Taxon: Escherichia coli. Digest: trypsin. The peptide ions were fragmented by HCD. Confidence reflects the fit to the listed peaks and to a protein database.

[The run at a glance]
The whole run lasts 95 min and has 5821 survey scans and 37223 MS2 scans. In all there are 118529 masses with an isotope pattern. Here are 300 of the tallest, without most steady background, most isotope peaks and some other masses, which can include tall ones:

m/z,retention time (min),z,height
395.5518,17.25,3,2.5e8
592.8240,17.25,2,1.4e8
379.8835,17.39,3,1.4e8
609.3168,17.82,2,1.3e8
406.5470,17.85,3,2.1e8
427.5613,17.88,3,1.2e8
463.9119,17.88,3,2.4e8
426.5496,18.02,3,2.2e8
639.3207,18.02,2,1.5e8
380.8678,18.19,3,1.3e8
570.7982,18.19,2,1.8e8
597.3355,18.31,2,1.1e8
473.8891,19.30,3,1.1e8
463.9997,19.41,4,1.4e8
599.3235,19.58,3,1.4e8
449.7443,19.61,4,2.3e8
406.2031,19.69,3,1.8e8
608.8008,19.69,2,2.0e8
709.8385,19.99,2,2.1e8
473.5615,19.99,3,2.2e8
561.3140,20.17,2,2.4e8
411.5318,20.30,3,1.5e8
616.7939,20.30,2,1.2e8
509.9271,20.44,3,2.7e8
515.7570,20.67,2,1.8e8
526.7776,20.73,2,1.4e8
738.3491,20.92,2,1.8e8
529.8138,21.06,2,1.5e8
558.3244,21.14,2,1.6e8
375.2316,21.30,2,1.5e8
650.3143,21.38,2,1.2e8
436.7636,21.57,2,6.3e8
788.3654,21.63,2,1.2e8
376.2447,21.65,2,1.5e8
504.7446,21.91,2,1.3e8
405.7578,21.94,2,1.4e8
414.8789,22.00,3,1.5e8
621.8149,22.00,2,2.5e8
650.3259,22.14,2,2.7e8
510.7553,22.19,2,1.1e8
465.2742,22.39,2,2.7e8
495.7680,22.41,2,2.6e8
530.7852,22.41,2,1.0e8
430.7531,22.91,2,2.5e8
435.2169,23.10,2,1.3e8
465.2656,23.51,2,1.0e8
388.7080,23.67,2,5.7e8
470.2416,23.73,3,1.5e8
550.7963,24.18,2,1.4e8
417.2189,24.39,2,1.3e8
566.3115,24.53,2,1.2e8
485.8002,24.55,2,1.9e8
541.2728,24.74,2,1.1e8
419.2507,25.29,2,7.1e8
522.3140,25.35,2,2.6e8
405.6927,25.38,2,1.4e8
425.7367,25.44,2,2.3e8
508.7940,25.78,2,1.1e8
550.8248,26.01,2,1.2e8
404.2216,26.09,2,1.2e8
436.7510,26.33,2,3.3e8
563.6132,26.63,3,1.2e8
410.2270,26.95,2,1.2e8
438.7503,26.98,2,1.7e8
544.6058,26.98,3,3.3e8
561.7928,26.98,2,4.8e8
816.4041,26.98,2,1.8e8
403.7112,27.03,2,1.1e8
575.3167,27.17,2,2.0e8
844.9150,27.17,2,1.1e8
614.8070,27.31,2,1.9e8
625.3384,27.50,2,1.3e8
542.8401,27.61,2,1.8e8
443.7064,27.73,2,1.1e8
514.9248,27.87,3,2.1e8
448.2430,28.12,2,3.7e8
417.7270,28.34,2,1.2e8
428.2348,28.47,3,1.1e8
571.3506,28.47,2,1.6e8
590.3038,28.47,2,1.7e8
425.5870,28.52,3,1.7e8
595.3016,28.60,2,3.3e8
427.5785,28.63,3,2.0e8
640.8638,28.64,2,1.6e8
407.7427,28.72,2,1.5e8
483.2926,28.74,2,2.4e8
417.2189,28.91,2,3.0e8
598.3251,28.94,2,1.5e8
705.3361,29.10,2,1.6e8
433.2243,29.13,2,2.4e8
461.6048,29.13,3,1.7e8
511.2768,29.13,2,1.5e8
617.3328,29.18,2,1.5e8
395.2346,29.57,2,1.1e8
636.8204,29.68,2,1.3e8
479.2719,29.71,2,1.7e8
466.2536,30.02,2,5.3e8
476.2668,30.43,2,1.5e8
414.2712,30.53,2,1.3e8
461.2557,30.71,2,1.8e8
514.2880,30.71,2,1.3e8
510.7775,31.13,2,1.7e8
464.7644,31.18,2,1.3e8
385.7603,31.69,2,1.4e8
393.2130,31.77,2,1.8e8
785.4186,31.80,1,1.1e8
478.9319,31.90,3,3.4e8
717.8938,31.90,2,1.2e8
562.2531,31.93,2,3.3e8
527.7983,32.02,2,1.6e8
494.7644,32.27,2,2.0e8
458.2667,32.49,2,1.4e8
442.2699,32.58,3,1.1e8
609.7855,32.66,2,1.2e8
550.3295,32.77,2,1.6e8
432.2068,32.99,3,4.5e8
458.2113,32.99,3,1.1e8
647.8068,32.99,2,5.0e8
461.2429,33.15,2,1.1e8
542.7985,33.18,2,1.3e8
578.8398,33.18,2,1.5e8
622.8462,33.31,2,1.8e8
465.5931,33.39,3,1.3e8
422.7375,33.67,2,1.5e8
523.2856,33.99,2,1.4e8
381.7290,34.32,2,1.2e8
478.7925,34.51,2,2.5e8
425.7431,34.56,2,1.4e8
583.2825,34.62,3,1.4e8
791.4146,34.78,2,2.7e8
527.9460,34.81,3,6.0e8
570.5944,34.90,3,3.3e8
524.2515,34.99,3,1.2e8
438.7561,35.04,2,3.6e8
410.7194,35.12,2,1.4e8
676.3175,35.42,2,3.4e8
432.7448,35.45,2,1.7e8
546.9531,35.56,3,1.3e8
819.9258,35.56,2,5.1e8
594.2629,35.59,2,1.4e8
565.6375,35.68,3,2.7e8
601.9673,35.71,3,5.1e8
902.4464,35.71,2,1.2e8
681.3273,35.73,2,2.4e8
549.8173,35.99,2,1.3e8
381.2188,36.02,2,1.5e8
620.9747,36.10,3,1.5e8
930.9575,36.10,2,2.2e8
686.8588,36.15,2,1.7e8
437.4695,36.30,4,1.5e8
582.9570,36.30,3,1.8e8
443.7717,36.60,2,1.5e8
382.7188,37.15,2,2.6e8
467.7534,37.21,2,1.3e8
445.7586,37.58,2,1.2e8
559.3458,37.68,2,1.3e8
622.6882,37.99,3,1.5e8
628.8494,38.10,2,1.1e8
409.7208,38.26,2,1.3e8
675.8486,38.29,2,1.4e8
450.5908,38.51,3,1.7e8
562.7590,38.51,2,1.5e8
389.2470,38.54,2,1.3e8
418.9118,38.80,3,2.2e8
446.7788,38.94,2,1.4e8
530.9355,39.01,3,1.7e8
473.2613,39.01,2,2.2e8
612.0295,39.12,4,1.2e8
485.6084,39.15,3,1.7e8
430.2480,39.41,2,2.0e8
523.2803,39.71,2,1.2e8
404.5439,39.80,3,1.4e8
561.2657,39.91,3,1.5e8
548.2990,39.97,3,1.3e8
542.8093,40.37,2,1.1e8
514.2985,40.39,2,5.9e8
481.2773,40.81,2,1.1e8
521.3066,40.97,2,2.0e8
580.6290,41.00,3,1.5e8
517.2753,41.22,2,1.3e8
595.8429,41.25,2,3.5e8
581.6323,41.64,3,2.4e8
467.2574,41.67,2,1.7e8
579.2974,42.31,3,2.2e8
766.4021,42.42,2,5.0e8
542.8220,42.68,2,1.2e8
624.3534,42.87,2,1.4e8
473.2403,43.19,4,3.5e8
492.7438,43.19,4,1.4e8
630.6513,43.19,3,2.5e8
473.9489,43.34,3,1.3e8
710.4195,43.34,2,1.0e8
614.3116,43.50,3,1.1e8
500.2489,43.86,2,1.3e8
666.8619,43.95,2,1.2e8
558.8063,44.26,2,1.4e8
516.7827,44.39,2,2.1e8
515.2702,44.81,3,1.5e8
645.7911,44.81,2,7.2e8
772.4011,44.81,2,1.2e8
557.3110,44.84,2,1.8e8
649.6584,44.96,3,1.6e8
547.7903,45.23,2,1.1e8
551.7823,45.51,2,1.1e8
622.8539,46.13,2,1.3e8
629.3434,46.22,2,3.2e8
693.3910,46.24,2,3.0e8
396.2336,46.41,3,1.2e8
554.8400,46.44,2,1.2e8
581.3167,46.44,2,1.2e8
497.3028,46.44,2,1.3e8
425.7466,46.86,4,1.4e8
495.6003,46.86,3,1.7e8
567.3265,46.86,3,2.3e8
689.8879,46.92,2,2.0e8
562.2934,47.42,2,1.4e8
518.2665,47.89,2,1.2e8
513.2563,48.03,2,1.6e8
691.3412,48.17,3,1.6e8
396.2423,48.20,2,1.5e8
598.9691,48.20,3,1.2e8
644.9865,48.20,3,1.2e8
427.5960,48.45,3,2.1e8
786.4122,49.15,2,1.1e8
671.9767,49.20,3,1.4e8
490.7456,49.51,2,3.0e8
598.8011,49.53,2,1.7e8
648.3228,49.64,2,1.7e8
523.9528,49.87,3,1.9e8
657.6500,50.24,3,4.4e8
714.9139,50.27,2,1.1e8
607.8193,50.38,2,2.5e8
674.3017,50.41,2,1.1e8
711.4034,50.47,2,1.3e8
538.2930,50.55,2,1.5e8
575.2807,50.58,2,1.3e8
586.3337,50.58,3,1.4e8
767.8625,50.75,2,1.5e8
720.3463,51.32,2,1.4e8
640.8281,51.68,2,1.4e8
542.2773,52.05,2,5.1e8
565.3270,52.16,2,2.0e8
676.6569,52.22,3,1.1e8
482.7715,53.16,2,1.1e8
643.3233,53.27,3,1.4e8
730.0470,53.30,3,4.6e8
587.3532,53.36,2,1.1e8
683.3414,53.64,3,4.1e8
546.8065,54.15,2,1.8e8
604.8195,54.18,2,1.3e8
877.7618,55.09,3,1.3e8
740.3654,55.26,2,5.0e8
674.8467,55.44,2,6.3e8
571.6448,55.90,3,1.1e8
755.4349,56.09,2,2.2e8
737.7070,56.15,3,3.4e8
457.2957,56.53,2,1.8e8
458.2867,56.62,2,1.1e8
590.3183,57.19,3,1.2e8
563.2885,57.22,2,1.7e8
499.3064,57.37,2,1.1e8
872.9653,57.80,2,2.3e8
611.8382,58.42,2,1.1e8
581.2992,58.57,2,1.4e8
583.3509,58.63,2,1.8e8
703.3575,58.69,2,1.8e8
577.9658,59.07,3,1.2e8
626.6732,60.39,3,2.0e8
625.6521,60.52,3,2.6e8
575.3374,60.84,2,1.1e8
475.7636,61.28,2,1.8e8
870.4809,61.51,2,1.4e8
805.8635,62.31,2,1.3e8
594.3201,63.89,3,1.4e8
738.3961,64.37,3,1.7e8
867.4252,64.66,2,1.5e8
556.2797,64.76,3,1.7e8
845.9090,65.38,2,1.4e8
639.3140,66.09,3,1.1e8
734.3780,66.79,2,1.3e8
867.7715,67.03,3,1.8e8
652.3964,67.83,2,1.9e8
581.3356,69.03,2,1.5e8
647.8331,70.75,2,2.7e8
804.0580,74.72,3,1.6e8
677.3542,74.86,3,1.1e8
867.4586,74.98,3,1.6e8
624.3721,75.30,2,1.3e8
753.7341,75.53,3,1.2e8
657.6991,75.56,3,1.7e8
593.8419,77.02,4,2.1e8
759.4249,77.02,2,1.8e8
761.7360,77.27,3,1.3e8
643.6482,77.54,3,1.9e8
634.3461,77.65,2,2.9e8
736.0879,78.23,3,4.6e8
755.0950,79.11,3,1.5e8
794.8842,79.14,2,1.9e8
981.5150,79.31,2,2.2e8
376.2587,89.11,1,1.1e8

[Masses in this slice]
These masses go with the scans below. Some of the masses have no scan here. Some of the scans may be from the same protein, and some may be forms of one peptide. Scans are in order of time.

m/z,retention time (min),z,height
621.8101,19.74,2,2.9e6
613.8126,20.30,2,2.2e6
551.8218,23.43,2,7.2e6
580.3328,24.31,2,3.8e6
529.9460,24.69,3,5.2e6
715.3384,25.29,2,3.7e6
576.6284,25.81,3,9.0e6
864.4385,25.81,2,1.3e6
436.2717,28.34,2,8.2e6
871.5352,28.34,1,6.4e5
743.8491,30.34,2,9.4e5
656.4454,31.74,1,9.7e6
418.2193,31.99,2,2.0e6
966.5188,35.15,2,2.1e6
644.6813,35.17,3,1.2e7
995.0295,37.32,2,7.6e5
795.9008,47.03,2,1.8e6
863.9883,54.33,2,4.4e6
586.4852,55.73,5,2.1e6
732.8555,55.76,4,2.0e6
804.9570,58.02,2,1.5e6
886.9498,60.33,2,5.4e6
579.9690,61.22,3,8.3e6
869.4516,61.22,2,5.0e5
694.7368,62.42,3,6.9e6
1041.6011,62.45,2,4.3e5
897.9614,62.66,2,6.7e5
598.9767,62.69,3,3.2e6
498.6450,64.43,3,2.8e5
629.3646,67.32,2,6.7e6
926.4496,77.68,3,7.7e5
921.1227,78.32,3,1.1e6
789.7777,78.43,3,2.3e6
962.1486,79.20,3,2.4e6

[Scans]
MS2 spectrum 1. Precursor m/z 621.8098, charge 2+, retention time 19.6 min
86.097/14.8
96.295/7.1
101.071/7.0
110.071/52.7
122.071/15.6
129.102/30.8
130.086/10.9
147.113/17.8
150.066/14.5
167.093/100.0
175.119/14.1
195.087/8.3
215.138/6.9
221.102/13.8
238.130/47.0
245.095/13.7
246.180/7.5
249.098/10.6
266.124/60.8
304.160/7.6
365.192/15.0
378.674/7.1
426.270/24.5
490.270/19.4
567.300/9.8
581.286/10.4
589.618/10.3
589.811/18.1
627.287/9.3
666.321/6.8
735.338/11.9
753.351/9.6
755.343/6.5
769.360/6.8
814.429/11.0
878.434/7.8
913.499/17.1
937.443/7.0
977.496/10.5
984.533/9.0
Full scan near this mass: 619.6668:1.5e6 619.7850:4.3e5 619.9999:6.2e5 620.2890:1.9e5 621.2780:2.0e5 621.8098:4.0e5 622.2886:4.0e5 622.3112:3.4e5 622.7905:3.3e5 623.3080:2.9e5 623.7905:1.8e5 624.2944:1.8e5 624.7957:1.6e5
Proposed peptide: H[+57.0215]AVTEASPM[+15.9949]VK
Conf.: uncertain
Next best: [+57.0215]-HAVTEASPM[+15.9949]VK - outside chance
From: Small ribosomal subunit protein bS6 (rpsF, P0A4D1)
Peak annotations under the best match:
ion	m/z
a1	167.093
b2	266.124
imm. H	110.071
a2	238.130
y1-H2O	129.102
y4-CH4SO	426.270
y4	490.270
prec-CH4SO++	589.811
y1	147.113
y9-CH4SO	913.499
b3	365.192
PM[+15.9949] internal	245.095
b7-H2O	735.338
y8-CH4SO	814.429
y1-NH3	130.086
y9	977.496
b7	753.351
y10-CH4SO	984.533
y8	878.434
y2	246.180
b6	666.321

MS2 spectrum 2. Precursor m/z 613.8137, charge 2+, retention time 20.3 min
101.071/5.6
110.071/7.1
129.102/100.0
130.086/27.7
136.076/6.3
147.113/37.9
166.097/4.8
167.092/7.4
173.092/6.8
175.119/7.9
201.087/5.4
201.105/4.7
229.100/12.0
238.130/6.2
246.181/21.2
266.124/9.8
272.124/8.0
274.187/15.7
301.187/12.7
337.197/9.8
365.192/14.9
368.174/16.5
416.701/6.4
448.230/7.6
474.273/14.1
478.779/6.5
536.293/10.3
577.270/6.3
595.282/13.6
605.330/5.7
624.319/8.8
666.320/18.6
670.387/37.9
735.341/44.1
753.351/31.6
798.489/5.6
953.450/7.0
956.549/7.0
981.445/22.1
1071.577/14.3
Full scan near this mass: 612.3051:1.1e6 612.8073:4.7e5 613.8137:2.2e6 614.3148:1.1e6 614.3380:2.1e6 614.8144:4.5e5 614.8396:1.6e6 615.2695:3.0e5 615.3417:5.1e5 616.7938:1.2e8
Proposed peptide: [+57.0215]-HAVTEASPMVK
Conf.: uncertain
Next best: H[+57.0215]AVTEASPMVK - outside chance
From: Small ribosomal subunit protein bS6 (rpsF, P0A4D1), if the peptide is right
Peak annotations under the best match:
ion	m/z
y1-H2O	129.102
b7-H2O	735.341
y1	147.113
b7	753.351
y1-NH3	130.086
b9	981.445
y2	246.181
b6	666.320
b7-H2O++	368.174
b3	365.192
y4	474.273
b5	595.282
PM internal	229.100
a3	337.197
b2	266.124
b4-H2O	448.230
a1	167.092
imm. H	110.071
a9	953.450
EA-CO internal	173.092
b8-H2O++	416.701
b5-H2O	577.270
a2	238.130
EA internal	201.087
PM-CO internal	201.105

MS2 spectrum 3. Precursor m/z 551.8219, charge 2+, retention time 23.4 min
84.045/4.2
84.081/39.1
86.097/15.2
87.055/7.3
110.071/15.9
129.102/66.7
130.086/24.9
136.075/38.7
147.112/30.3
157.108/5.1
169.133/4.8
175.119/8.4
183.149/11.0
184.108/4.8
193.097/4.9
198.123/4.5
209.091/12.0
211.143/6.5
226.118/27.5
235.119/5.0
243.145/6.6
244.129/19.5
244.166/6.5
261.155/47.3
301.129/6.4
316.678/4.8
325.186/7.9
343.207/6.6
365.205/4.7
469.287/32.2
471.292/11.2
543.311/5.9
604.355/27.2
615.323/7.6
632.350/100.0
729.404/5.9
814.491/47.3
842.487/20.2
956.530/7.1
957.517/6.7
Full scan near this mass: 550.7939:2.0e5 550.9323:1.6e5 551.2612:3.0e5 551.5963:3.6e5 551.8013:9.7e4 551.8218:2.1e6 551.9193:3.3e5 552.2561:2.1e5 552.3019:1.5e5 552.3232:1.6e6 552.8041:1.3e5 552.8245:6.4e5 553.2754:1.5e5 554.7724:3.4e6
Proposed peptide: RQLAYPINK
Conf.: secure
From: Small ribosomal subunit protein bS6 (rpsF, P0A4D1)
Peak annotations:
ion	m/z
b5	632.350
y1-H2O	129.102
y2	261.155
a7	814.491
imm. K-NH3	84.081
imm. Y	136.075
b4	469.287
y1	147.112
a5	604.355
y1-NH3	130.086
b7	842.487
y2-NH3	244.129
imm. L/I	86.097
y4	471.292
PI-CO internal	183.149
PIN internal	325.186
b5-NH3	615.323
imm. N	87.055
b8	956.530
y2-H2O	243.145
PI internal	211.143
b6	729.404
prec-NH3++	543.311
b5++	316.678
b6++	365.205
imm. Q-NH3	84.045

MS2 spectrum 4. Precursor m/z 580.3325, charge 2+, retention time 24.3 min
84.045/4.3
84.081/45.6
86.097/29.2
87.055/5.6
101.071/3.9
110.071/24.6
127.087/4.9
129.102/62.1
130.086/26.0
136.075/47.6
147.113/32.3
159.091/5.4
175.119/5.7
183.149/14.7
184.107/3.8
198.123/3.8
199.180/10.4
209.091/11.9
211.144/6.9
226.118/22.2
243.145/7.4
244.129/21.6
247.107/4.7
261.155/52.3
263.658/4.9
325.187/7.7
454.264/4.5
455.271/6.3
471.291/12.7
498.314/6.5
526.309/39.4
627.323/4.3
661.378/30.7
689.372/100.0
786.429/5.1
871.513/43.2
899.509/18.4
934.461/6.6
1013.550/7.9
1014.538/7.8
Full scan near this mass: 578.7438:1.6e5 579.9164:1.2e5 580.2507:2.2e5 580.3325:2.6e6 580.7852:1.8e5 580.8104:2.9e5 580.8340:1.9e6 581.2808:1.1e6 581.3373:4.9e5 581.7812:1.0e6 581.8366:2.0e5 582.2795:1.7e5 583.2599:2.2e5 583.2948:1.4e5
Compared with scan 3, the neutral mass is about 57.02 Da heavier. Shared peaks include scan 3's y1, y2 and y4. Shifted by that mass: scan 3's b4 to 526.309, b5 to 689.372, b6 to 786.429, b7 to 899.509, b8 to 1013.550.
Proposed peptide: [+57.0215]-RQLAYPINK
Conf.: uncertain
From: Small ribosomal subunit protein bS6 (rpsF, P0A4D1), if the peptide is right
Peak annotations:
ion	m/z
b5	689.372
y1-H2O	129.102
y2	261.155
imm. Y	136.075
imm. K-NH3	84.081
a7	871.513
b4	526.309
y1	147.113
a5	661.378
imm. L/I	86.097
y1-NH3	130.086
y2-NH3	244.129
b7	899.509
PI-CO internal	183.149
y4	471.291
b8	1013.550
PIN internal	325.187
y2-H2O	243.145
PI internal	211.144
a4	498.314
b3	455.271
imm. N	87.055
b6	786.429
b4++	263.658
y4-NH3	454.264
imm. Q-NH3	84.045
imm. Q	101.071

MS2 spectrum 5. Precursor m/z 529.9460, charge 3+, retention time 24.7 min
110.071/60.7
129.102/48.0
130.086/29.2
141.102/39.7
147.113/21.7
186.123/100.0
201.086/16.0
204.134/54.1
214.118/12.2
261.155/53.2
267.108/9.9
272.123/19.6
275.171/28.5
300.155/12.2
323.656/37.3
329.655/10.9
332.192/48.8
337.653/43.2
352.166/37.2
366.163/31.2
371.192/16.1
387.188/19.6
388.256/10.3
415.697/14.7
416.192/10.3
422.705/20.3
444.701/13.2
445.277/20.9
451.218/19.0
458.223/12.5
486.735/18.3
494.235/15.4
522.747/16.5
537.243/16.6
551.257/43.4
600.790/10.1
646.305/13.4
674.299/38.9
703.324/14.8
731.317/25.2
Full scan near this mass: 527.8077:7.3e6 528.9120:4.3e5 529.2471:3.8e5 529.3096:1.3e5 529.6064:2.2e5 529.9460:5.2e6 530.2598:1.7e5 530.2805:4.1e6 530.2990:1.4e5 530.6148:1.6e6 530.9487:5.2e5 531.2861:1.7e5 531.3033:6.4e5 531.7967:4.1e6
Proposed peptide: [+57.0215]-GVNIVSDMGGNVLQK
Conf.: uncertain
From: PTS mannose transporter subunit IID (Z5614, A0A6N0NBR4), if the peptide is right
Peak annotations:
ion	m/z
a2	186.123
y1-H2O	129.102
y1-NH3	130.086
y2	275.171
y1	147.113
b2	214.118
y3	388.256

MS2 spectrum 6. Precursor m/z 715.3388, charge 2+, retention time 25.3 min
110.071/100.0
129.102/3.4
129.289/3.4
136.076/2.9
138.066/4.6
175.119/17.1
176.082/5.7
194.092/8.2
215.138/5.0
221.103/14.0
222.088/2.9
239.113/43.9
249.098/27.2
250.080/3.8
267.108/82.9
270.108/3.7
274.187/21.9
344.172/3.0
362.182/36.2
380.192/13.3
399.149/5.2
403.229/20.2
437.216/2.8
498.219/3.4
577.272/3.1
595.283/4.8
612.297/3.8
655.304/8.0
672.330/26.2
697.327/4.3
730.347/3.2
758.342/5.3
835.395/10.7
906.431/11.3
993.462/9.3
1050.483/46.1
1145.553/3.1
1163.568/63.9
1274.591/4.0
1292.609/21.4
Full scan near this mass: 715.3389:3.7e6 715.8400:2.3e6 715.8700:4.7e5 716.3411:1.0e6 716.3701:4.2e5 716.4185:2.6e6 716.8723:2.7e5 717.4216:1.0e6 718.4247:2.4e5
Proposed peptide: HEIGSAYPGDEVR
Conf.: secure
From: Cell shape-determining protein MreB (mreB, P0A9X4)
Peak annotations:
ion	m/z
imm. H	110.071
b2	267.108
y11	1163.568
y10	1050.483
a2	239.113
b3-H2O	362.182
b2-H2O	249.098
y6	672.330
y2	274.187
y12	1292.609
y3	403.229
y1	175.119
b3	380.192
y8	906.431
y7	835.395
y9	993.462
y6-NH3	655.304
b7	758.342
PGDE internal	399.149
b6	595.283
y12-H2O	1274.591
PGD internal	270.108
PGDEV internal	498.219
a7	730.347
b6-H2O	577.272
y11-H2O	1145.553
imm. Y	136.076
b4	437.216

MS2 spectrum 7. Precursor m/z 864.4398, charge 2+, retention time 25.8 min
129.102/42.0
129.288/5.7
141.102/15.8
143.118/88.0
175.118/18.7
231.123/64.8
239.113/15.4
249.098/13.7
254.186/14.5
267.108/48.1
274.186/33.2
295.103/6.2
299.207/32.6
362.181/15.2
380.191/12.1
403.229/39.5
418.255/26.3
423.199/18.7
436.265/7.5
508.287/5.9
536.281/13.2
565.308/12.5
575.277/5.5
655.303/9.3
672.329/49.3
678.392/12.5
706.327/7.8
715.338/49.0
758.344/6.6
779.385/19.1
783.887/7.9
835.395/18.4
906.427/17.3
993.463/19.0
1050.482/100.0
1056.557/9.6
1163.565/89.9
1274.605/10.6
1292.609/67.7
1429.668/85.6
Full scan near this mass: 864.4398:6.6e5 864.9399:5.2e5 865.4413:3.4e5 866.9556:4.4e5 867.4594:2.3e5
Relative to scan 6, this peptide measures about 298.20 Da heavier. The peaks in common include scan 6's y3, y6, y7, y8, y9, y10, y11 and y12. Shifted by that mass: that scan's b2 to 565.308 (b4 here), b3 to 678.392 (b5 here).
Proposed peptide: [+57.0215]-IKHEIGSAYPGDEVR
Conf.: probable
From: Cell shape-determining protein MreB (mreB, P0A9X4)
Peak annotations:
ion	m/z
y10	1050.482
y11	1163.565
a1	143.118
y13	1429.668
y12	1292.609
y6	672.329
y13++	715.338
HE internal	267.108
y3	403.229
y2	274.186
b2	299.207
b3-H2O	418.255
y14++	779.385
y9	993.463
y1	175.118
y7	835.395
y8	906.427
HE-CO internal	239.113
HEI-H2O internal	362.181
HE-H2O internal	249.098
b4	565.308
b5	678.392
HEI internal	380.191
y12-H2O	1274.605
y6-NH3	655.303
y13-H2O++	706.327
b3	436.265
KHEI internal	508.287
y5	575.277

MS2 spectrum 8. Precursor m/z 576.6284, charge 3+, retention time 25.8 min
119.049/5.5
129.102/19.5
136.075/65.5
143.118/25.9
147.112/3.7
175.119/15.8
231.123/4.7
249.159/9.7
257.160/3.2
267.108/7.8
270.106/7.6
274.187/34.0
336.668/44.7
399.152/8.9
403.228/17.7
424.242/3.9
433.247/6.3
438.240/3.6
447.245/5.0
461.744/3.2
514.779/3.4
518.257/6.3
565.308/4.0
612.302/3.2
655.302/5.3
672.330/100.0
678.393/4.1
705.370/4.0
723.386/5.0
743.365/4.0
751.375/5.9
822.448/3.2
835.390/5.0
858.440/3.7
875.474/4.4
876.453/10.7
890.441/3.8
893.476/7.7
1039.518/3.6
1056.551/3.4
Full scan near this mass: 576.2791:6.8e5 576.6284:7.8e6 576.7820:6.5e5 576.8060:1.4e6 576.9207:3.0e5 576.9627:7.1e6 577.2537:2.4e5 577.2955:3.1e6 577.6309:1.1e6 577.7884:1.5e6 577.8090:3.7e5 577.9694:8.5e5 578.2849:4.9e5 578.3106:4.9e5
Same neutral mass as scan 7, in a different charge state and at about the same time. The peaks in common include that scan's b4, b5, y1, y2, y3, y6 and y7.
Proposed peptide: [+57.0215]-IKHEIGSAYPGDEVR
Conf.: uncertain
Next best: IKH[+57.0215]EIGSAYPGDEVR - outside chance
From: Cell shape-determining protein MreB (mreB, P0A9X4), if the peptide is right
Peak annotations under the best match:
ion	m/z
y6	672.330
imm. Y	136.075
y6++	336.668
y2	274.187
a1	143.118
y3	403.228
y1	175.119
b8-NH3	876.453
PGDE internal	399.152
HE internal	267.108
b8	893.476
PGD internal	270.106
y4	518.257
y6-NH3	655.302
y7	835.390
b8++	447.245
b8-H2O	875.474
b5	678.393
b4	565.308
b8-H2O++	438.240
b9-NH3	1039.518
b9	1056.551
y2-NH3	257.160
b7	822.448

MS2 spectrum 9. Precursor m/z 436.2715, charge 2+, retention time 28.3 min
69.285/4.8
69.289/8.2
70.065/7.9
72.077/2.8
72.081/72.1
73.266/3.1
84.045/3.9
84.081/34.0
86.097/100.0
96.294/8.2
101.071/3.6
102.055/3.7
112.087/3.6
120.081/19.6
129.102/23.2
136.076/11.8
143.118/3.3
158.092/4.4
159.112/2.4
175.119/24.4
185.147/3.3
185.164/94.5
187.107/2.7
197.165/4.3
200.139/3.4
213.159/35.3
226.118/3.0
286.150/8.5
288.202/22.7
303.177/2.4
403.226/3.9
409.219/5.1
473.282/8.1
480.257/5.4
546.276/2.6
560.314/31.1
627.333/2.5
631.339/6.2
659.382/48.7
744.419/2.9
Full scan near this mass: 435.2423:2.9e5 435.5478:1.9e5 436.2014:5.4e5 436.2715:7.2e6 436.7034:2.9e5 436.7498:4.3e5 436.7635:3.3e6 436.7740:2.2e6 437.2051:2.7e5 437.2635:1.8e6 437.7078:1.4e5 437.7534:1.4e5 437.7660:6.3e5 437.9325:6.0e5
Proposed peptide: VIVSGLQR
Conf.: secure
From: Multidrug resistance protein MdtE (mdtE, P37636)
Peak annotations:
ion	m/z
imm. L/I	86.097
a2	185.164
imm. V	72.081
y6	659.382
b2	213.159
y5	560.314
y1	175.119
y2-NH3	286.150
y4	473.282
y1-NH3	158.092
imm. Q-NH3	84.045
imm. R-NH3	112.087
imm. Q	101.071
VS internal	187.107
y2	303.177
VS-CO internal	159.112

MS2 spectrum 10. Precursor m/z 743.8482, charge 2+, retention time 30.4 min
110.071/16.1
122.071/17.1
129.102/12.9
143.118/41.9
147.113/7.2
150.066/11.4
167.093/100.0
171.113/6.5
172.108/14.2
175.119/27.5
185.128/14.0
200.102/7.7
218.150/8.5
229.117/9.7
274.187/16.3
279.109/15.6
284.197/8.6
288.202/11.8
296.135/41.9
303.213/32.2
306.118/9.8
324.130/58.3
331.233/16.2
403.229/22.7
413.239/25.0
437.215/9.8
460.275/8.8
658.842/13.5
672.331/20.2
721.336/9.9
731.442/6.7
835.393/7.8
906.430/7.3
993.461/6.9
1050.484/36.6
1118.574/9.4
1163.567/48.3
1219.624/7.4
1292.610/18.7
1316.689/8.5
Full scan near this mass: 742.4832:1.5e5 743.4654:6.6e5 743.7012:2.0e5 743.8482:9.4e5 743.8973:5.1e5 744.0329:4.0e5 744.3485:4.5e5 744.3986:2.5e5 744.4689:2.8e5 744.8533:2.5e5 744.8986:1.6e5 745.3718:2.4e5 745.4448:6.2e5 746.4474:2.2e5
Compared with scan 6, the neutral mass is about 57.02 Da heavier. The peaks in common include that scan's y3, y6, y7, y8, y9, y10, y11 and y12. Shifted by that mass: that scan's b2 to 324.130, b3 to 437.215.
Proposed peptide: [+57.0215]-HEIGSAYPGDEVR
Conf.: favoured
Next best: H[+57.0215]EIGSAYPGDEVR - outside chance
From: Cell shape-determining protein MreB (mreB, P0A9X4)
Peak annotations under the best match:
ion	m/z
a1	167.093
b2	324.130
y11	1163.567
IG-CO internal	143.118
a2	296.135
y10	1050.484
y1	175.119
y3	403.229
y6	672.331
y12	1292.610
y2	274.187
imm. H	110.071
b3	437.215
b2-H2O	306.118
EV internal	229.117
y7	835.393
y8	906.430
y9	993.461
IG internal	171.113

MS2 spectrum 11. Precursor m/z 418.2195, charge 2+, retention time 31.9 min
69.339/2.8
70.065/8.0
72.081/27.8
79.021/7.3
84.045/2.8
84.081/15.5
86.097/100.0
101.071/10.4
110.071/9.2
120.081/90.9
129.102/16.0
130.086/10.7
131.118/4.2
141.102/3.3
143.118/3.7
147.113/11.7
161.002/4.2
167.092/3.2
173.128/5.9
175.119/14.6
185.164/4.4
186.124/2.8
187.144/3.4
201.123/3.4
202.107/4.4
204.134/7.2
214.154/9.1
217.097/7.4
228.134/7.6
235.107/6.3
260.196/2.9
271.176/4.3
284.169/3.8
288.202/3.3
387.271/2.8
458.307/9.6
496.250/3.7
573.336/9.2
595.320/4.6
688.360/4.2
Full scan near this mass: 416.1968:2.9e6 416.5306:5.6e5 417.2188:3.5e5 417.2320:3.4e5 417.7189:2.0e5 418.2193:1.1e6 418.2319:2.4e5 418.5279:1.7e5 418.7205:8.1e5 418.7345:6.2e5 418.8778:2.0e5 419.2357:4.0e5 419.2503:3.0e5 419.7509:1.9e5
Proposed peptide: FN[+0.9840]DAVIR
Conf.: probable
From: Small ribosomal subunit protein bS6 (rpsF, P0A4D1)
Peak annotations:
ion	m/z
imm. L/I	86.097
imm. F	120.081
imm. V	72.081
y1	175.119
y4	458.307
y5	573.336
a2	235.107
y2-NH3	271.176
y6	688.360
y2	288.202
y3	387.271

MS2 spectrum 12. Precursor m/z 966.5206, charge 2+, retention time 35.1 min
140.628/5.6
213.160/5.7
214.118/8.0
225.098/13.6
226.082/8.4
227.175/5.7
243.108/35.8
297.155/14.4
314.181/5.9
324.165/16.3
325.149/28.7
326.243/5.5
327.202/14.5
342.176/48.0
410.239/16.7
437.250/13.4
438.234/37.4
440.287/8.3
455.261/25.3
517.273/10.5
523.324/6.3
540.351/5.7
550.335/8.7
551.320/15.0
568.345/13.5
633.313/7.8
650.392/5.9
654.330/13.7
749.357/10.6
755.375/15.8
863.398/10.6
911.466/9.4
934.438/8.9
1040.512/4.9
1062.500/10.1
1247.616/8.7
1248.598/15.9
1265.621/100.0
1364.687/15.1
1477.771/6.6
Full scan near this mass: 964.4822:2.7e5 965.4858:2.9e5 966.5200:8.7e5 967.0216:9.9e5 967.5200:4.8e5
Proposed peptide: QNVLLVPQEGVTHNAQGK
Conf.: secure
From: Multidrug resistance protein MdtE (mdtE, P37636)
Peak annotations:
ion	m/z
y12	1265.621
b3	342.176
b4-NH3	438.234
b2	243.108
b3-NH3	325.149
b4	455.261
b3-H2O	324.165
y12-NH3	1248.598
y7	755.375
y13	1364.687
b5-NH3	551.320
NVL internal	327.202
y6	654.330
b2-H2O	225.098
b5	568.345
b4-H2O	437.250
y5	517.273
y9	911.466
y12-H2O	1247.616
b5-H2O	550.335
b2-NH3	226.082
NVLL internal	440.287
NV internal	214.118
y12++	633.313
y14	1477.771
a3	314.181
b6-NH3	650.392
a5	540.351
LL internal	227.175
VL internal	213.160
VLL internal	326.243
y10	1040.512

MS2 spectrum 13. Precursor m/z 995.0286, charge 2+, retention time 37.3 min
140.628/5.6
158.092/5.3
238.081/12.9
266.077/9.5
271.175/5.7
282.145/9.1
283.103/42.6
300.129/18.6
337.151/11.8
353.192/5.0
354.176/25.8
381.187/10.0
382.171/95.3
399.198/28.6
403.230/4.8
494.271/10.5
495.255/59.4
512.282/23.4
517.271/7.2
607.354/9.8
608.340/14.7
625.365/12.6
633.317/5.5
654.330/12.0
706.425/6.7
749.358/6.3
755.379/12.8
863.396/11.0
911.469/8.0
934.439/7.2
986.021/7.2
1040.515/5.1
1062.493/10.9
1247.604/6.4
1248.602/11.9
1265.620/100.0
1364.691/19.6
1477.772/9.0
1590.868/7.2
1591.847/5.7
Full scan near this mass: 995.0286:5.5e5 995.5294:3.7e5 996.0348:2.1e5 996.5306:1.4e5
Proposed peptide: no reliable match

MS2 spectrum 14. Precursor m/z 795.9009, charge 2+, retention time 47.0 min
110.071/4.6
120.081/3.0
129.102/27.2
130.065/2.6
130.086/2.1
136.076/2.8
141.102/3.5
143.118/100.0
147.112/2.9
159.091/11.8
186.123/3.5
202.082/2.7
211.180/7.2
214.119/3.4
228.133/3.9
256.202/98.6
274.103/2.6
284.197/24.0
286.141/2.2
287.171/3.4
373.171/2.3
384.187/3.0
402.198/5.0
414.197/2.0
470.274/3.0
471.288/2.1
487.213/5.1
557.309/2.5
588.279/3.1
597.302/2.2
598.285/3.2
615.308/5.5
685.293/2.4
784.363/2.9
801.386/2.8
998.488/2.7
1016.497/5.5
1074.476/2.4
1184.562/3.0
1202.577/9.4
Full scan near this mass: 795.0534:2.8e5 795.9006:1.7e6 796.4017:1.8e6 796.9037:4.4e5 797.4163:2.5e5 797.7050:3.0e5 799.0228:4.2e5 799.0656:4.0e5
Proposed peptide: not identified

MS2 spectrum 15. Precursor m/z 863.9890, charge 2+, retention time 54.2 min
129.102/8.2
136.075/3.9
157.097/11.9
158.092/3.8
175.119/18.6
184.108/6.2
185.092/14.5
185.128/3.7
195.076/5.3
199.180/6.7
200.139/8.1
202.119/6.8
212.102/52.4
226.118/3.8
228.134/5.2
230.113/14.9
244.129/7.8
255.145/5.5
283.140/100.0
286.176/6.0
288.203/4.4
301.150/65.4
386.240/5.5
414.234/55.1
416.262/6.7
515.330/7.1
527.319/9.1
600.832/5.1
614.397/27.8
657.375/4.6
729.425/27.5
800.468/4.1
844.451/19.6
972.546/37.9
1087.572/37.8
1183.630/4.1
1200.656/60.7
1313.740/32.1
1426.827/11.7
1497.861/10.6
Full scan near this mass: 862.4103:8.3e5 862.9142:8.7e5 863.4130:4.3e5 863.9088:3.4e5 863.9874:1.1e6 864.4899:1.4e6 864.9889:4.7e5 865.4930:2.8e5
Proposed peptide: [+57.0215]-ATALILDKDDVVQLR
Conf.: favoured
From: Multidrug resistance protein MdtE (mdtE, P37636), if the peptide is right
Peak annotations:
ion	m/z
b3-H2O	283.140
b3	301.150
y10	1200.656
b4	414.234
b2-H2O	212.102
y8	972.546
y9	1087.572
y11	1313.740
y5	614.397
y6	729.425
y7	844.451
y1	175.119
b2	230.113
y12	1426.827
y13	1497.861
b5	527.319
VQ-CO internal	200.139
DK internal	244.129
y4	515.330
a2	202.119
y3	416.262
TAL internal	286.176
a4	386.240
VQ internal	228.134
y10++	600.832
y11++	657.375
y2	288.203
y10-NH3	1183.630
y1-NH3	158.092
AL internal	185.128

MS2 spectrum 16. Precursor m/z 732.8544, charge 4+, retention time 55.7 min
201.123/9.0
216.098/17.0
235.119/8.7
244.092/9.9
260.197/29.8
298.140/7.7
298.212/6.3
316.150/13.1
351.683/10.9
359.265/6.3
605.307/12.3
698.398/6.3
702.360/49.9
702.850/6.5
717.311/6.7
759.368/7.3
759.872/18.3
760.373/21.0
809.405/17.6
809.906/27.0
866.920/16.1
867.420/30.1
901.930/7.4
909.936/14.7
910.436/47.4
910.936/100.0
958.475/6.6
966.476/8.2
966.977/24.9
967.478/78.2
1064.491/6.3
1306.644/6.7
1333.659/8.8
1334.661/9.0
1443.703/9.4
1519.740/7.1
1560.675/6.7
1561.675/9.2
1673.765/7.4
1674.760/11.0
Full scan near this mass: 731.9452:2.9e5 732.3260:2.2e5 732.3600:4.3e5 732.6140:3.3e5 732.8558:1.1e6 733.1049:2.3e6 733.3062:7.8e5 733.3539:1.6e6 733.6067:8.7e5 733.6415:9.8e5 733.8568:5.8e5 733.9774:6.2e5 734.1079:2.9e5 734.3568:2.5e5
Proposed peptide: MRHYEIVFMVHPDQSEQVPGMIER
Conf.: probable
From: Small ribosomal subunit protein bS6 (rpsF, P0A4D1)
Peak annotations:
ion	m/z
y6	702.360
y5	605.307
y6++	351.683
b11	1443.703
b5	717.311
b10	1306.644
b17++	1064.491

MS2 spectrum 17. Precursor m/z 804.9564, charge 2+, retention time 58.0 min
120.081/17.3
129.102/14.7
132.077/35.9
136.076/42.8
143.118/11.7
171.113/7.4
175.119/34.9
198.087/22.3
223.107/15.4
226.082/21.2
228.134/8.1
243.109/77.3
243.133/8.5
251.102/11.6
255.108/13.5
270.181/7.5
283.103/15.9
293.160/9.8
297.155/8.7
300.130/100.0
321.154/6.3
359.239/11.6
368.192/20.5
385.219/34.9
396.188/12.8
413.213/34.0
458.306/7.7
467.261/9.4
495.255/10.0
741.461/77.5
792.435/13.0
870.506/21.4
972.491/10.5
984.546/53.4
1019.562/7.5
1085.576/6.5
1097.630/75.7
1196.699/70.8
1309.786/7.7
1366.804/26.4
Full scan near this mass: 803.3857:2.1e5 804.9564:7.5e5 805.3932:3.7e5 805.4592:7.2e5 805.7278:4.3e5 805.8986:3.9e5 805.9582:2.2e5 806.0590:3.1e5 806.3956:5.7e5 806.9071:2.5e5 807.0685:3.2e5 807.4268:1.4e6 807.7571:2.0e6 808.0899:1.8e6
Proposed peptide: [+57.0215]-GQGIVLNEPSVVAIR
Conf.: outside chance
From: Cell shape-determining protein MreB (mreB, P0A9X4), if the peptide is right
Peak annotations:
ion	m/z
b3	300.130
y7	741.461
b2	243.109
y10	1097.630
y11	1196.699
y9	984.546
a4	385.219
y1	175.119
b4	413.213
y13	1366.804
y8	870.506
b2-NH3	226.082
b3-NH3	283.103
b4-NH3	396.188
GI-CO internal	143.118
y3	359.239
b5-NH3	495.255
LN internal	228.134
y12	1309.786
y4	458.306
GIV internal	270.181
GI internal	171.113

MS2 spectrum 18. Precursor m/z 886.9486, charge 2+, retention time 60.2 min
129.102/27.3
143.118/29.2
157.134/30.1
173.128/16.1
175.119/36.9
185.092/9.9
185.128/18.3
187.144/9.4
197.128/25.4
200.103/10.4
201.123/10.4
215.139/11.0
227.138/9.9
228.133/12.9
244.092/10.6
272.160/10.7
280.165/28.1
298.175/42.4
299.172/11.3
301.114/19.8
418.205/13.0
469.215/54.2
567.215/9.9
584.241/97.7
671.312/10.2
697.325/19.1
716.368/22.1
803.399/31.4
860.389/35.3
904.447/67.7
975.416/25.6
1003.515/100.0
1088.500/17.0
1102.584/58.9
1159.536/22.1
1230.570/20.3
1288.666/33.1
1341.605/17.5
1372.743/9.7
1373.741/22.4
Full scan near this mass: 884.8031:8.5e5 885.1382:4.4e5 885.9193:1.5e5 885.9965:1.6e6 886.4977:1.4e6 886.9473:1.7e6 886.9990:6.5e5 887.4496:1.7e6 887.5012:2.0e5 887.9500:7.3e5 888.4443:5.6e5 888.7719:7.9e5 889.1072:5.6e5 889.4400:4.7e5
Proposed peptide: AIGDQWVVTSGLQAGDR
Conf.: secure
From: Multidrug resistance protein MdtE (mdtE, P37636)
Peak annotations:
ion	m/z
y10	1003.515
y9	904.447
y11	1102.584
y1	175.119
y12	1288.666
y8	803.399
a2	157.134
y7	716.368
GDQ internal	301.114
b2	185.128
y4	418.205
GLQ internal	299.172
AGD internal	244.092
b6	671.312

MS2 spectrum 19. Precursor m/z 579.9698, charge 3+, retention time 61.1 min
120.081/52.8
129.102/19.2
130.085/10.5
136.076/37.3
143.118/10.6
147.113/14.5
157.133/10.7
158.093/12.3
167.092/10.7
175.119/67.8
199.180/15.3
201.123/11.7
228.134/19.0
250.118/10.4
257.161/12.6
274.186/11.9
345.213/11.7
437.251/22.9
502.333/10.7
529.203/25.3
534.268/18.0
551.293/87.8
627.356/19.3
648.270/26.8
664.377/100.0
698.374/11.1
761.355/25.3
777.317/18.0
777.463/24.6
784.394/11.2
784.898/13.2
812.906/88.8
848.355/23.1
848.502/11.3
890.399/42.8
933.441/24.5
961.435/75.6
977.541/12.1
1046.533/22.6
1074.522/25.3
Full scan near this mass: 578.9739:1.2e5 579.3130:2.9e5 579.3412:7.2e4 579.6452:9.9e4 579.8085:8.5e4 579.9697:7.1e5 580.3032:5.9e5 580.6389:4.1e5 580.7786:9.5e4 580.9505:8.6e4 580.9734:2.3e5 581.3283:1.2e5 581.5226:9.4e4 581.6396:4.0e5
Proposed peptide: IGGDRFDEAIINYVR
Conf.: secure
From: Cell shape-determining protein MreB (mreB, P0A9X4)
Peak annotations:
ion	m/z
y5	664.377
y14++	812.906
y4	551.293
b9	961.435
y1	175.119
imm. F	120.081
b8	890.399
imm. Y	136.076
b7	761.355
b10	1074.522
y6	777.463
a9	933.441
y3	437.251
a10	1046.533
b3	228.134
y4-NH3	534.268
y13++ 13C	784.898
y2-NH3	257.161
y1-NH3	158.093
y8	977.541
y2	274.186
y7	848.502
y13++	784.394
y11++	698.374
a2	143.118

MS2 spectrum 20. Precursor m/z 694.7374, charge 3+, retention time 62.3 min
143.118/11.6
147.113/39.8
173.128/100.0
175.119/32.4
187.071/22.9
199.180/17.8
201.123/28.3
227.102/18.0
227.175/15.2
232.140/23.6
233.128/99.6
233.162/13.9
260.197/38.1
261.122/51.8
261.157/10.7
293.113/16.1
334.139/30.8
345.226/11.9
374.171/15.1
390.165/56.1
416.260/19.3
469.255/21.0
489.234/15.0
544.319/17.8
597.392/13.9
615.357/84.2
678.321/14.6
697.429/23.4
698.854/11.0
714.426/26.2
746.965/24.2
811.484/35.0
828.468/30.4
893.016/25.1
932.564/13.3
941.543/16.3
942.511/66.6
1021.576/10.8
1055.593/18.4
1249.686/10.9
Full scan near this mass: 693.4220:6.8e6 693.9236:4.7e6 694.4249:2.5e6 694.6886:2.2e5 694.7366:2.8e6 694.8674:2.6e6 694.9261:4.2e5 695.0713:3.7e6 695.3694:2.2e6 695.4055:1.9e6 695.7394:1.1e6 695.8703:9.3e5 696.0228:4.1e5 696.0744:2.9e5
Proposed peptide: TVPYEVAEIRPQVGGIIIK
Conf.: probable
From: Multidrug resistance protein MdtE (mdtE, P37636)
Peak annotations:
ion	m/z
a2	173.128
PYE internal	390.165
y1	147.113
y2	260.197
y15++	811.484
b2	201.123
y16++	893.016
y14++	746.965
y13++	697.429
y17++	941.543
VPYE internal	489.234
y11++	597.392

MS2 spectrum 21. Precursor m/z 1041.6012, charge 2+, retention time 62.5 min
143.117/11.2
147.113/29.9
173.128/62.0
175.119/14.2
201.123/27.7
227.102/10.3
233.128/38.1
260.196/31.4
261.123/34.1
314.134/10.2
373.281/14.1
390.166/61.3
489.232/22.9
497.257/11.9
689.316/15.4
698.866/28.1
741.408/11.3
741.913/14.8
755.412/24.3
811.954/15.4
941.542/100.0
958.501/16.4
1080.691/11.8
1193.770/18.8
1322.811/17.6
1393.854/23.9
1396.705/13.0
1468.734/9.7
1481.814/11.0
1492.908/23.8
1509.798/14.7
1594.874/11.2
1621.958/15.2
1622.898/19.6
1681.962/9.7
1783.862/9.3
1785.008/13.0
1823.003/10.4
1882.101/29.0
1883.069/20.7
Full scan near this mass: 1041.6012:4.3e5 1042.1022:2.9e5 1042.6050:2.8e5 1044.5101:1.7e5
The same neutral mass as scan 20, in a different charge state and at about the same time. Recurring here: that scan's b2, y1, y2 and y17++.
Proposed peptide: TVPYEVAEIRPQVGGIIIK
Conf.: secure
From: Multidrug resistance protein MdtE (mdtE, P37636)
Peak annotations:
ion	m/z
y17++	941.542
a2	173.128
PYE internal	390.166
PY-CO internal	233.128
PY internal	261.123
y2	260.196
y1	147.113
y17	1882.101
b2	201.123
y13	1393.854
y14	1492.908
VPYE internal	489.232
y11	1193.770
y12	1322.811
PYEVAE internal	689.316
y15	1621.958
y3	373.281
y16	1785.008
y10	1080.691
b17	1823.003

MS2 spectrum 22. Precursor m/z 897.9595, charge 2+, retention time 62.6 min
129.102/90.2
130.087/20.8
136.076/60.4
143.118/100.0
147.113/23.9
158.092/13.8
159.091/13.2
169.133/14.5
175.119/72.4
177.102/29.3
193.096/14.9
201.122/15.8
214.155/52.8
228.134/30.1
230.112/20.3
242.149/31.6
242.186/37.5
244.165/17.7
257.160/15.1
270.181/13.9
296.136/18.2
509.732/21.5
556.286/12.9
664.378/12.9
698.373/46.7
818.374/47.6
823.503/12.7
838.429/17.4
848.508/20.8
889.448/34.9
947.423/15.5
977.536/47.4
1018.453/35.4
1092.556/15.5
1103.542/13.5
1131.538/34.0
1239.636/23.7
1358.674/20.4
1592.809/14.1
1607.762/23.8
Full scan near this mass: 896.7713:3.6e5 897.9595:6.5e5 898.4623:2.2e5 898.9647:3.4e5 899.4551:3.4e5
Compared with scan 19, this peptide measures about 57.02 Da heavier. Recurring here: that scan's y1, y5, y7, y8 and y11++. Moved by the same mass: that scan's b7 to 818.374, b8 to 947.423, b9 to 1018.453, b10 to 1131.538.
Proposed peptide: [+57.0215]-IGGDRFDEAIINYVR
Conf.: favoured
From: Cell shape-determining protein MreB (mreB, P0A9X4), if the peptide is right
Peak annotations:
ion	m/z
a1	143.118
y1	175.119
imm. Y	136.076
b7	818.374
y8	977.536
y11++	698.373
b9	1018.453
prec-NH3++	889.448
b10	1131.538
b2	228.134
y14-NH3	1607.762
y10	1239.636
b9++	509.732
y7	848.508
b12	1358.674
y9	1092.556
b8	947.423
a3	257.160
y1-NH3	158.092
a10	1103.542
b5	556.286
y5	664.378

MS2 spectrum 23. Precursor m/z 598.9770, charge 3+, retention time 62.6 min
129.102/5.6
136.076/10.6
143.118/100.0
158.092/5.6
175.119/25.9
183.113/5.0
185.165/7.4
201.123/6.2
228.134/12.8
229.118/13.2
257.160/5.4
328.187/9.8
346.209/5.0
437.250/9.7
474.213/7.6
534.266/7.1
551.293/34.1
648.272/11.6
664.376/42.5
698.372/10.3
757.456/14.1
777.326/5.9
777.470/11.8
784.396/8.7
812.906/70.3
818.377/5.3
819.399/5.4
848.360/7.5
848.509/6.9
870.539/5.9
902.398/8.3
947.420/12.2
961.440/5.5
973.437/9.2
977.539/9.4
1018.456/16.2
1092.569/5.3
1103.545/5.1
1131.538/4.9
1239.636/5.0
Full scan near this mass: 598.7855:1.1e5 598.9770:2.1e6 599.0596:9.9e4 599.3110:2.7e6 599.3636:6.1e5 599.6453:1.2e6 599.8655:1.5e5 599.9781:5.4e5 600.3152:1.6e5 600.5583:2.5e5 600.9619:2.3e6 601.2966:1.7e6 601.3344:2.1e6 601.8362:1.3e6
Relative to scan 19, the neutral mass is about 57.02 Da heavier. Shared peaks include scan 19's y1, y3, y4, y5, y8, y11++, y13++ and y14++. Moved by the same mass: that scan's b7 to 818.377, b8 to 947.420, b9 to 1018.456, b10 to 1131.538.
Proposed peptide: [+57.0215]-IGGDRFDEAIINYVR
Conf.: favoured
From: Cell shape-determining protein MreB (mreB, P0A9X4), if the peptide is right
Peak annotations:
ion	m/z
a1	143.118
y14++	812.906
y5	664.376
y4	551.293
y1	175.119
b9	1018.456
b2	228.134
b8	947.420
imm. Y	136.076
y11++	698.372
y3	437.250
y8	977.539
y13++	784.396
b8++	474.213
y4-NH3	534.266
y1-NH3	158.092
a3	257.160
b7	818.377
y9	1092.569
a10	1103.545
y10	1239.636
b10	1131.538

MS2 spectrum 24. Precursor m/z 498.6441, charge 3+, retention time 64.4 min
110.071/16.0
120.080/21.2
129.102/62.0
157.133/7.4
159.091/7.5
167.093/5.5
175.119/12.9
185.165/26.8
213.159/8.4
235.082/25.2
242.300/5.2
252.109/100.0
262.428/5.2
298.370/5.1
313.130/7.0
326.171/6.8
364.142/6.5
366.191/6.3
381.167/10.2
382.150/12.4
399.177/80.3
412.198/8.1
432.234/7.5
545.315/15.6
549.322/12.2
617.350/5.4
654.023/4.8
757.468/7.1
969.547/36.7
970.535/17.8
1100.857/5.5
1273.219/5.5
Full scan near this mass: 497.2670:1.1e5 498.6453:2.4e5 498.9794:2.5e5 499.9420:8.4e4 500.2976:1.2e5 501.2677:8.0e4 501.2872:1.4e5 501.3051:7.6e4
Proposed peptide: IVALKPDLVIAWR
Conf.: secure
From: Vitamin B12-binding protein (btuF, Q8X8Z0)
Peak annotations:
ion	m/z
y8	969.547
a2	185.165
y4	545.315
y1	175.119
y9++	549.322
b2	213.159
imm. W	159.091
y3	432.234
y6	757.468
PDL internal	326.171

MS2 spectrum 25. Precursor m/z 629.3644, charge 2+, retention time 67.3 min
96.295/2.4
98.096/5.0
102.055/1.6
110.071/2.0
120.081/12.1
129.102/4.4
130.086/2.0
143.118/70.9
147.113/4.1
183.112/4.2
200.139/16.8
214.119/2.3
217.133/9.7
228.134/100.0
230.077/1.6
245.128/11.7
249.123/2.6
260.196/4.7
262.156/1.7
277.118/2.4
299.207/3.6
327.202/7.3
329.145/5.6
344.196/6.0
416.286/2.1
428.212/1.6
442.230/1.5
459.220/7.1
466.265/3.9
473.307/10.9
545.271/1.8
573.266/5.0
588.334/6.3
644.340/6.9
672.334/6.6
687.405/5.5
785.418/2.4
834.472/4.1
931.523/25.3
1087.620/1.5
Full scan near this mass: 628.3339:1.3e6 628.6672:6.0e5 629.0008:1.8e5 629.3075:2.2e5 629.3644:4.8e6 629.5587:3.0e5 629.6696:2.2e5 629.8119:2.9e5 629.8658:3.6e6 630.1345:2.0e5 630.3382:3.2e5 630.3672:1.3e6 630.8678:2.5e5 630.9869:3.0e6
Proposed peptide: [+57.0215]-IGVPFVDGGVIK
Conf.: probable
From: Large ribosomal subunit protein bL21 (rplU, P0AG49)
Peak annotations:
ion	m/z
b2	228.134
a1	143.118
y9	931.523
a2	200.139
imm. F	120.081
PF internal	245.128
y5	473.307
PF-CO internal	217.133
b3	327.202
PFVD internal	459.220
y6	588.334
VPF internal	344.196
VDGG internal	329.145
y7	687.405
PFVDGG internal	573.266
y2	260.196
y1-H2O	129.102
y1	147.113
y8	834.472
y9++	466.265
a3	299.207
b7	785.418
GGV internal	214.119
y4	416.286
y1-NH3	130.086
DGG internal	230.077
y11	1087.620

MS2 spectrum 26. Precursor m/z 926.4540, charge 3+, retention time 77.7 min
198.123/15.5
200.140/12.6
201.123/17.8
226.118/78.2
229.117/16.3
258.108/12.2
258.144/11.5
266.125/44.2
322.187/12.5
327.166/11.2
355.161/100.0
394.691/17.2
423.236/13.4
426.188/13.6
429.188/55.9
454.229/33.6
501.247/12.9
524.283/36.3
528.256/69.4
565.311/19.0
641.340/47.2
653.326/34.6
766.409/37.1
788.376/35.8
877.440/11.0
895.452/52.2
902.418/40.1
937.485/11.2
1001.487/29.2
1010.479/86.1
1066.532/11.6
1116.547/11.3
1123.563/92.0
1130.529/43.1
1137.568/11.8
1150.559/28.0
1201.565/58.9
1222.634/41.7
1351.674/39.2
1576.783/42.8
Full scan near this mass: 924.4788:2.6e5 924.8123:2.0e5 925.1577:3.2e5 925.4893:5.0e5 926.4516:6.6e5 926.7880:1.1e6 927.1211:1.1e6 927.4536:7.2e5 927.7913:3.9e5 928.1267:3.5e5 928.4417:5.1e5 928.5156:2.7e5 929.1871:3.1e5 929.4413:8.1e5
Proposed peptide: [+57.0215]-AHYVLM[+15.9949]NVEAPQEVIDELETTFR
Conf.: favoured
Next best: AH[+57.0215]YVLM[+15.9949]NVEAPQEVIDELETTFR - outside chance
From: Small ribosomal subunit protein bS6 (rpsF, P0A4D1), if the peptide is right
Peak annotations under the best match:
ion	m/z
PQE internal	355.161
y9	1123.563
y8	1010.479
PQ internal	226.118
b4	528.256
b10	1201.565
b3	429.188
y7	895.452
b5	641.340
b2	266.125
b9	1130.529
y13	1576.783
y10	1222.634
b7	902.418
y11	1351.674
y6	766.409
y4	524.283
b6	788.376
y5	653.326
PQEV internal	454.229
b8	1001.487
VE-CO internal	201.123
b6++	394.691
VE internal	229.117
PQ-CO internal	198.123
y3	423.236
b8++	501.247
y2	322.187
QE internal	258.108
b10-CH4SO	1137.568
b9-CH4SO	1066.532
y19-H2O++	1116.547
y5++	327.166
b8-CH4SO	937.485
y7-H2O	877.440

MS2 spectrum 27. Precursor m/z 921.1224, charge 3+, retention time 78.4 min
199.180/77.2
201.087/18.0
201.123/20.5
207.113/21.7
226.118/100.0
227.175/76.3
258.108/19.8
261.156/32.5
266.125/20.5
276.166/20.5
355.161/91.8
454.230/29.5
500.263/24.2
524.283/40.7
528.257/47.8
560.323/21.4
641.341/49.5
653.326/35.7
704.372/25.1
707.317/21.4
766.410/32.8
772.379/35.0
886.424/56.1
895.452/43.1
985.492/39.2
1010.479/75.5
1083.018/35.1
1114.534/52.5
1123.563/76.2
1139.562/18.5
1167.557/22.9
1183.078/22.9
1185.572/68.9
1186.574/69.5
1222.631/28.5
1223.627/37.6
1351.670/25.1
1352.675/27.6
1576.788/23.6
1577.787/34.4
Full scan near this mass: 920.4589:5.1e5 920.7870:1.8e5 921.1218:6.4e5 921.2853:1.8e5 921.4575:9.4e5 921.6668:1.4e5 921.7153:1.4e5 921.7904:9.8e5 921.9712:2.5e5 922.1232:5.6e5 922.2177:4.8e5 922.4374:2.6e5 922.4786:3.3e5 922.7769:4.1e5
Proposed peptide: [+57.0215]-AHYVLMNVEAPQEVIDELETTFR
Conf.: uncertain
Next best: AH[+57.0215]YVLMNVEAPQEVIDELETTFR - outside chance
From: Small ribosomal subunit protein bS6 (rpsF, P0A4D1), if the peptide is right
Peak annotations under the best match:
ion	m/z
PQ internal	226.118
PQE internal	355.161
y9	1123.563
y8	1010.479
b10 13C	1186.574
b10	1185.572
b7	886.424
b9	1114.534
b5	641.341
b4	528.257
y7	895.452
y4	524.283
b8	985.492
y10 13C	1223.627
y5	653.326
b6	772.379
y13 13C	1577.787
y6	766.410
PQEV internal	454.230
y10	1222.631
y11 13C	1352.675
y11	1351.670
a4	500.263
y13	1576.788
b10-H2O	1167.557
b2	266.125
QE internal	258.108
EA internal	201.087

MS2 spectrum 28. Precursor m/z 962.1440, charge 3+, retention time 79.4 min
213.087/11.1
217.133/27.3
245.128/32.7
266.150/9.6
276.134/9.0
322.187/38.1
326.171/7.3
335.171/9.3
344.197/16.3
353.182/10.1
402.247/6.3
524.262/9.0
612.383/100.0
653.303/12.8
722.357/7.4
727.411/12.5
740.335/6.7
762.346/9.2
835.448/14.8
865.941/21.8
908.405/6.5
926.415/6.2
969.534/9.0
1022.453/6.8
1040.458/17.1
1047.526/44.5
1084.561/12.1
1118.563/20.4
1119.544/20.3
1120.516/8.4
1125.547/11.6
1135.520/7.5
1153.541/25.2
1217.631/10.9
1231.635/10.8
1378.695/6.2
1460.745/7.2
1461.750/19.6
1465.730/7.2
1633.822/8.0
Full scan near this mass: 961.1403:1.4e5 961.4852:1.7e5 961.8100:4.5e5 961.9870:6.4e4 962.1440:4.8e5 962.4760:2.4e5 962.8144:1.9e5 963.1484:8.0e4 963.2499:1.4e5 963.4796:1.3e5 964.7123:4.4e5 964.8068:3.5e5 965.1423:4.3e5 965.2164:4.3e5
Proposed peptide: SLWHESWGGLPPASFFDELDPILNR as its M+1 isotope
Conf.: secure
From: Ribulokinase (araB, P58541)
Peak annotations:
ion	m/z
y5	612.383
b10	1153.541
y15++	865.941
b9	1040.458
b5	653.303
y6	727.411
y9	1084.561
a10	1125.547
DP internal	213.087
y10	1231.635
PPAS internal	353.182
PPA internal	266.150
y8	969.534
b4	524.262
y14	1633.822
LDP internal	326.171
y12	1465.730
b6	740.335
b7-H2O	908.405
y3	402.247
b7	926.415
y11	1378.695

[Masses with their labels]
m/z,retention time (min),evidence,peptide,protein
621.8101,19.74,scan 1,H[+57.0215]AVTEASPM[+15.9949]VK (site uncertain),rpsF
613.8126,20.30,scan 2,[+57.0215]-HAVTEASPMVK (uncertain),"rpsF, if the peptide is right"
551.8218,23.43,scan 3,RQLAYPINK,rpsF
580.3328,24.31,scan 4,[+57.0215]-RQLAYPINK (uncertain),"rpsF, if the peptide is right"
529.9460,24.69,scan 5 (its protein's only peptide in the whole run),[+57.0215]-GVNIVSDMGGNVLQK (only a guess),"PTS mannose transporter subunit IID (A0A6N0NBR4), if the peptide is right (rests on one peptide)"
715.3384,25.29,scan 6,HEIGSAYPGDEVR,mreB
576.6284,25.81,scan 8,[+57.0215]-IKHEIGSAYPGDEVR (uncertain),"mreB, if the peptide is right"
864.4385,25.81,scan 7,[+57.0215]-IKHEIGSAYPGDEVR,mreB
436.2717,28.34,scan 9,VIVSGLQR,mdtE
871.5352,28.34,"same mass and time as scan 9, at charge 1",VIVSGLQR,mdtE
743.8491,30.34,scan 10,[+57.0215]-HEIGSAYPGDEVR (site uncertain),mreB
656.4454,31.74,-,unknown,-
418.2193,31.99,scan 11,FN[+0.9840]DAVIR,rpsF
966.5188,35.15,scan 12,QNVLLVPQEGVTHNAQGK,mdtE
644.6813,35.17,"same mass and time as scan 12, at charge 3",QNVLLVPQEGVTHNAQGK,mdtE
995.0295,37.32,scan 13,unknown,-
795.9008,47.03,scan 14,unknown,-
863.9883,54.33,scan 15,[+57.0215]-ATALILDKDDVVQLR (uncertain),"mdtE, if the peptide is right"
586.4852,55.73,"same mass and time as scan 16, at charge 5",MRHYEIVFMVHPDQSEQVPGMIER,rpsF
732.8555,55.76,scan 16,MRHYEIVFMVHPDQSEQVPGMIER,rpsF
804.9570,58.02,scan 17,[+57.0215]-GQGIVLNEPSVVAIR (only a guess),"mreB, if the peptide is right"
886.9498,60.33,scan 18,AIGDQWVVTSGLQAGDR,mdtE
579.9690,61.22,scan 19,IGGDRFDEAIINYVR,mreB
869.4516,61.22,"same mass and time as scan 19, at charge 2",IGGDRFDEAIINYVR,mreB
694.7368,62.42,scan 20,TVPYEVAEIRPQVGGIIIK,mdtE
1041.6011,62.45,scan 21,TVPYEVAEIRPQVGGIIIK,mdtE
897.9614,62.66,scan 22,[+57.0215]-IGGDRFDEAIINYVR (uncertain),"mreB, if the peptide is right"
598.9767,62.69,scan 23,[+57.0215]-IGGDRFDEAIINYVR (uncertain),"mreB, if the peptide is right"
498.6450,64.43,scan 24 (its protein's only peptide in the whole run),IVALKPDLVIAWR,btuF (rests on one peptide)
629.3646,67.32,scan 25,[+57.0215]-IGVPFVDGGVIK,rplU
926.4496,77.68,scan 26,[+57.0215]-AHYVLM[+15.9949]NVEAPQEVIDELETTFR (uncertain),"rpsF, if the peptide is right"
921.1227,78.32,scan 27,[+57.0215]-AHYVLMNVEAPQEVIDELETTFR (uncertain),"rpsF, if the peptide is right"
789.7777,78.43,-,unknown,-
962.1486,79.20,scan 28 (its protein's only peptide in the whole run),SLWHESWGGLPPASFFDELDPILNR as its M+1 isotope,araB (rests on one peptide)

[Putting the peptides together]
- Scans 1, 3, 11 and 16: 4 peptides of Small ribosomal subunit protein bS6 (rpsF, P0A4D1). These scans cover residues 1-24, 45-53, 80-86 and 94-104 of its 131 residues. Scans 2, 4, 26 and 27 may belong here too.
- Scans 6, 7, 10 and 19: 3 peptides of Cell shape-determining protein MreB (mreB, P0A9X4). These scans cover residues 189-203 and 218-232 of its 347 residues. Scans 8, 17, 22 and 23 may belong here too.
- Scans 9, 12, 18, 20 and 21: 4 peptides of Multidrug resistance protein MdtE (mdtE, P37636). These scans cover residues 56-74, 299-316 and 338-362 of its 385 residues. Scan 15 may belong here too.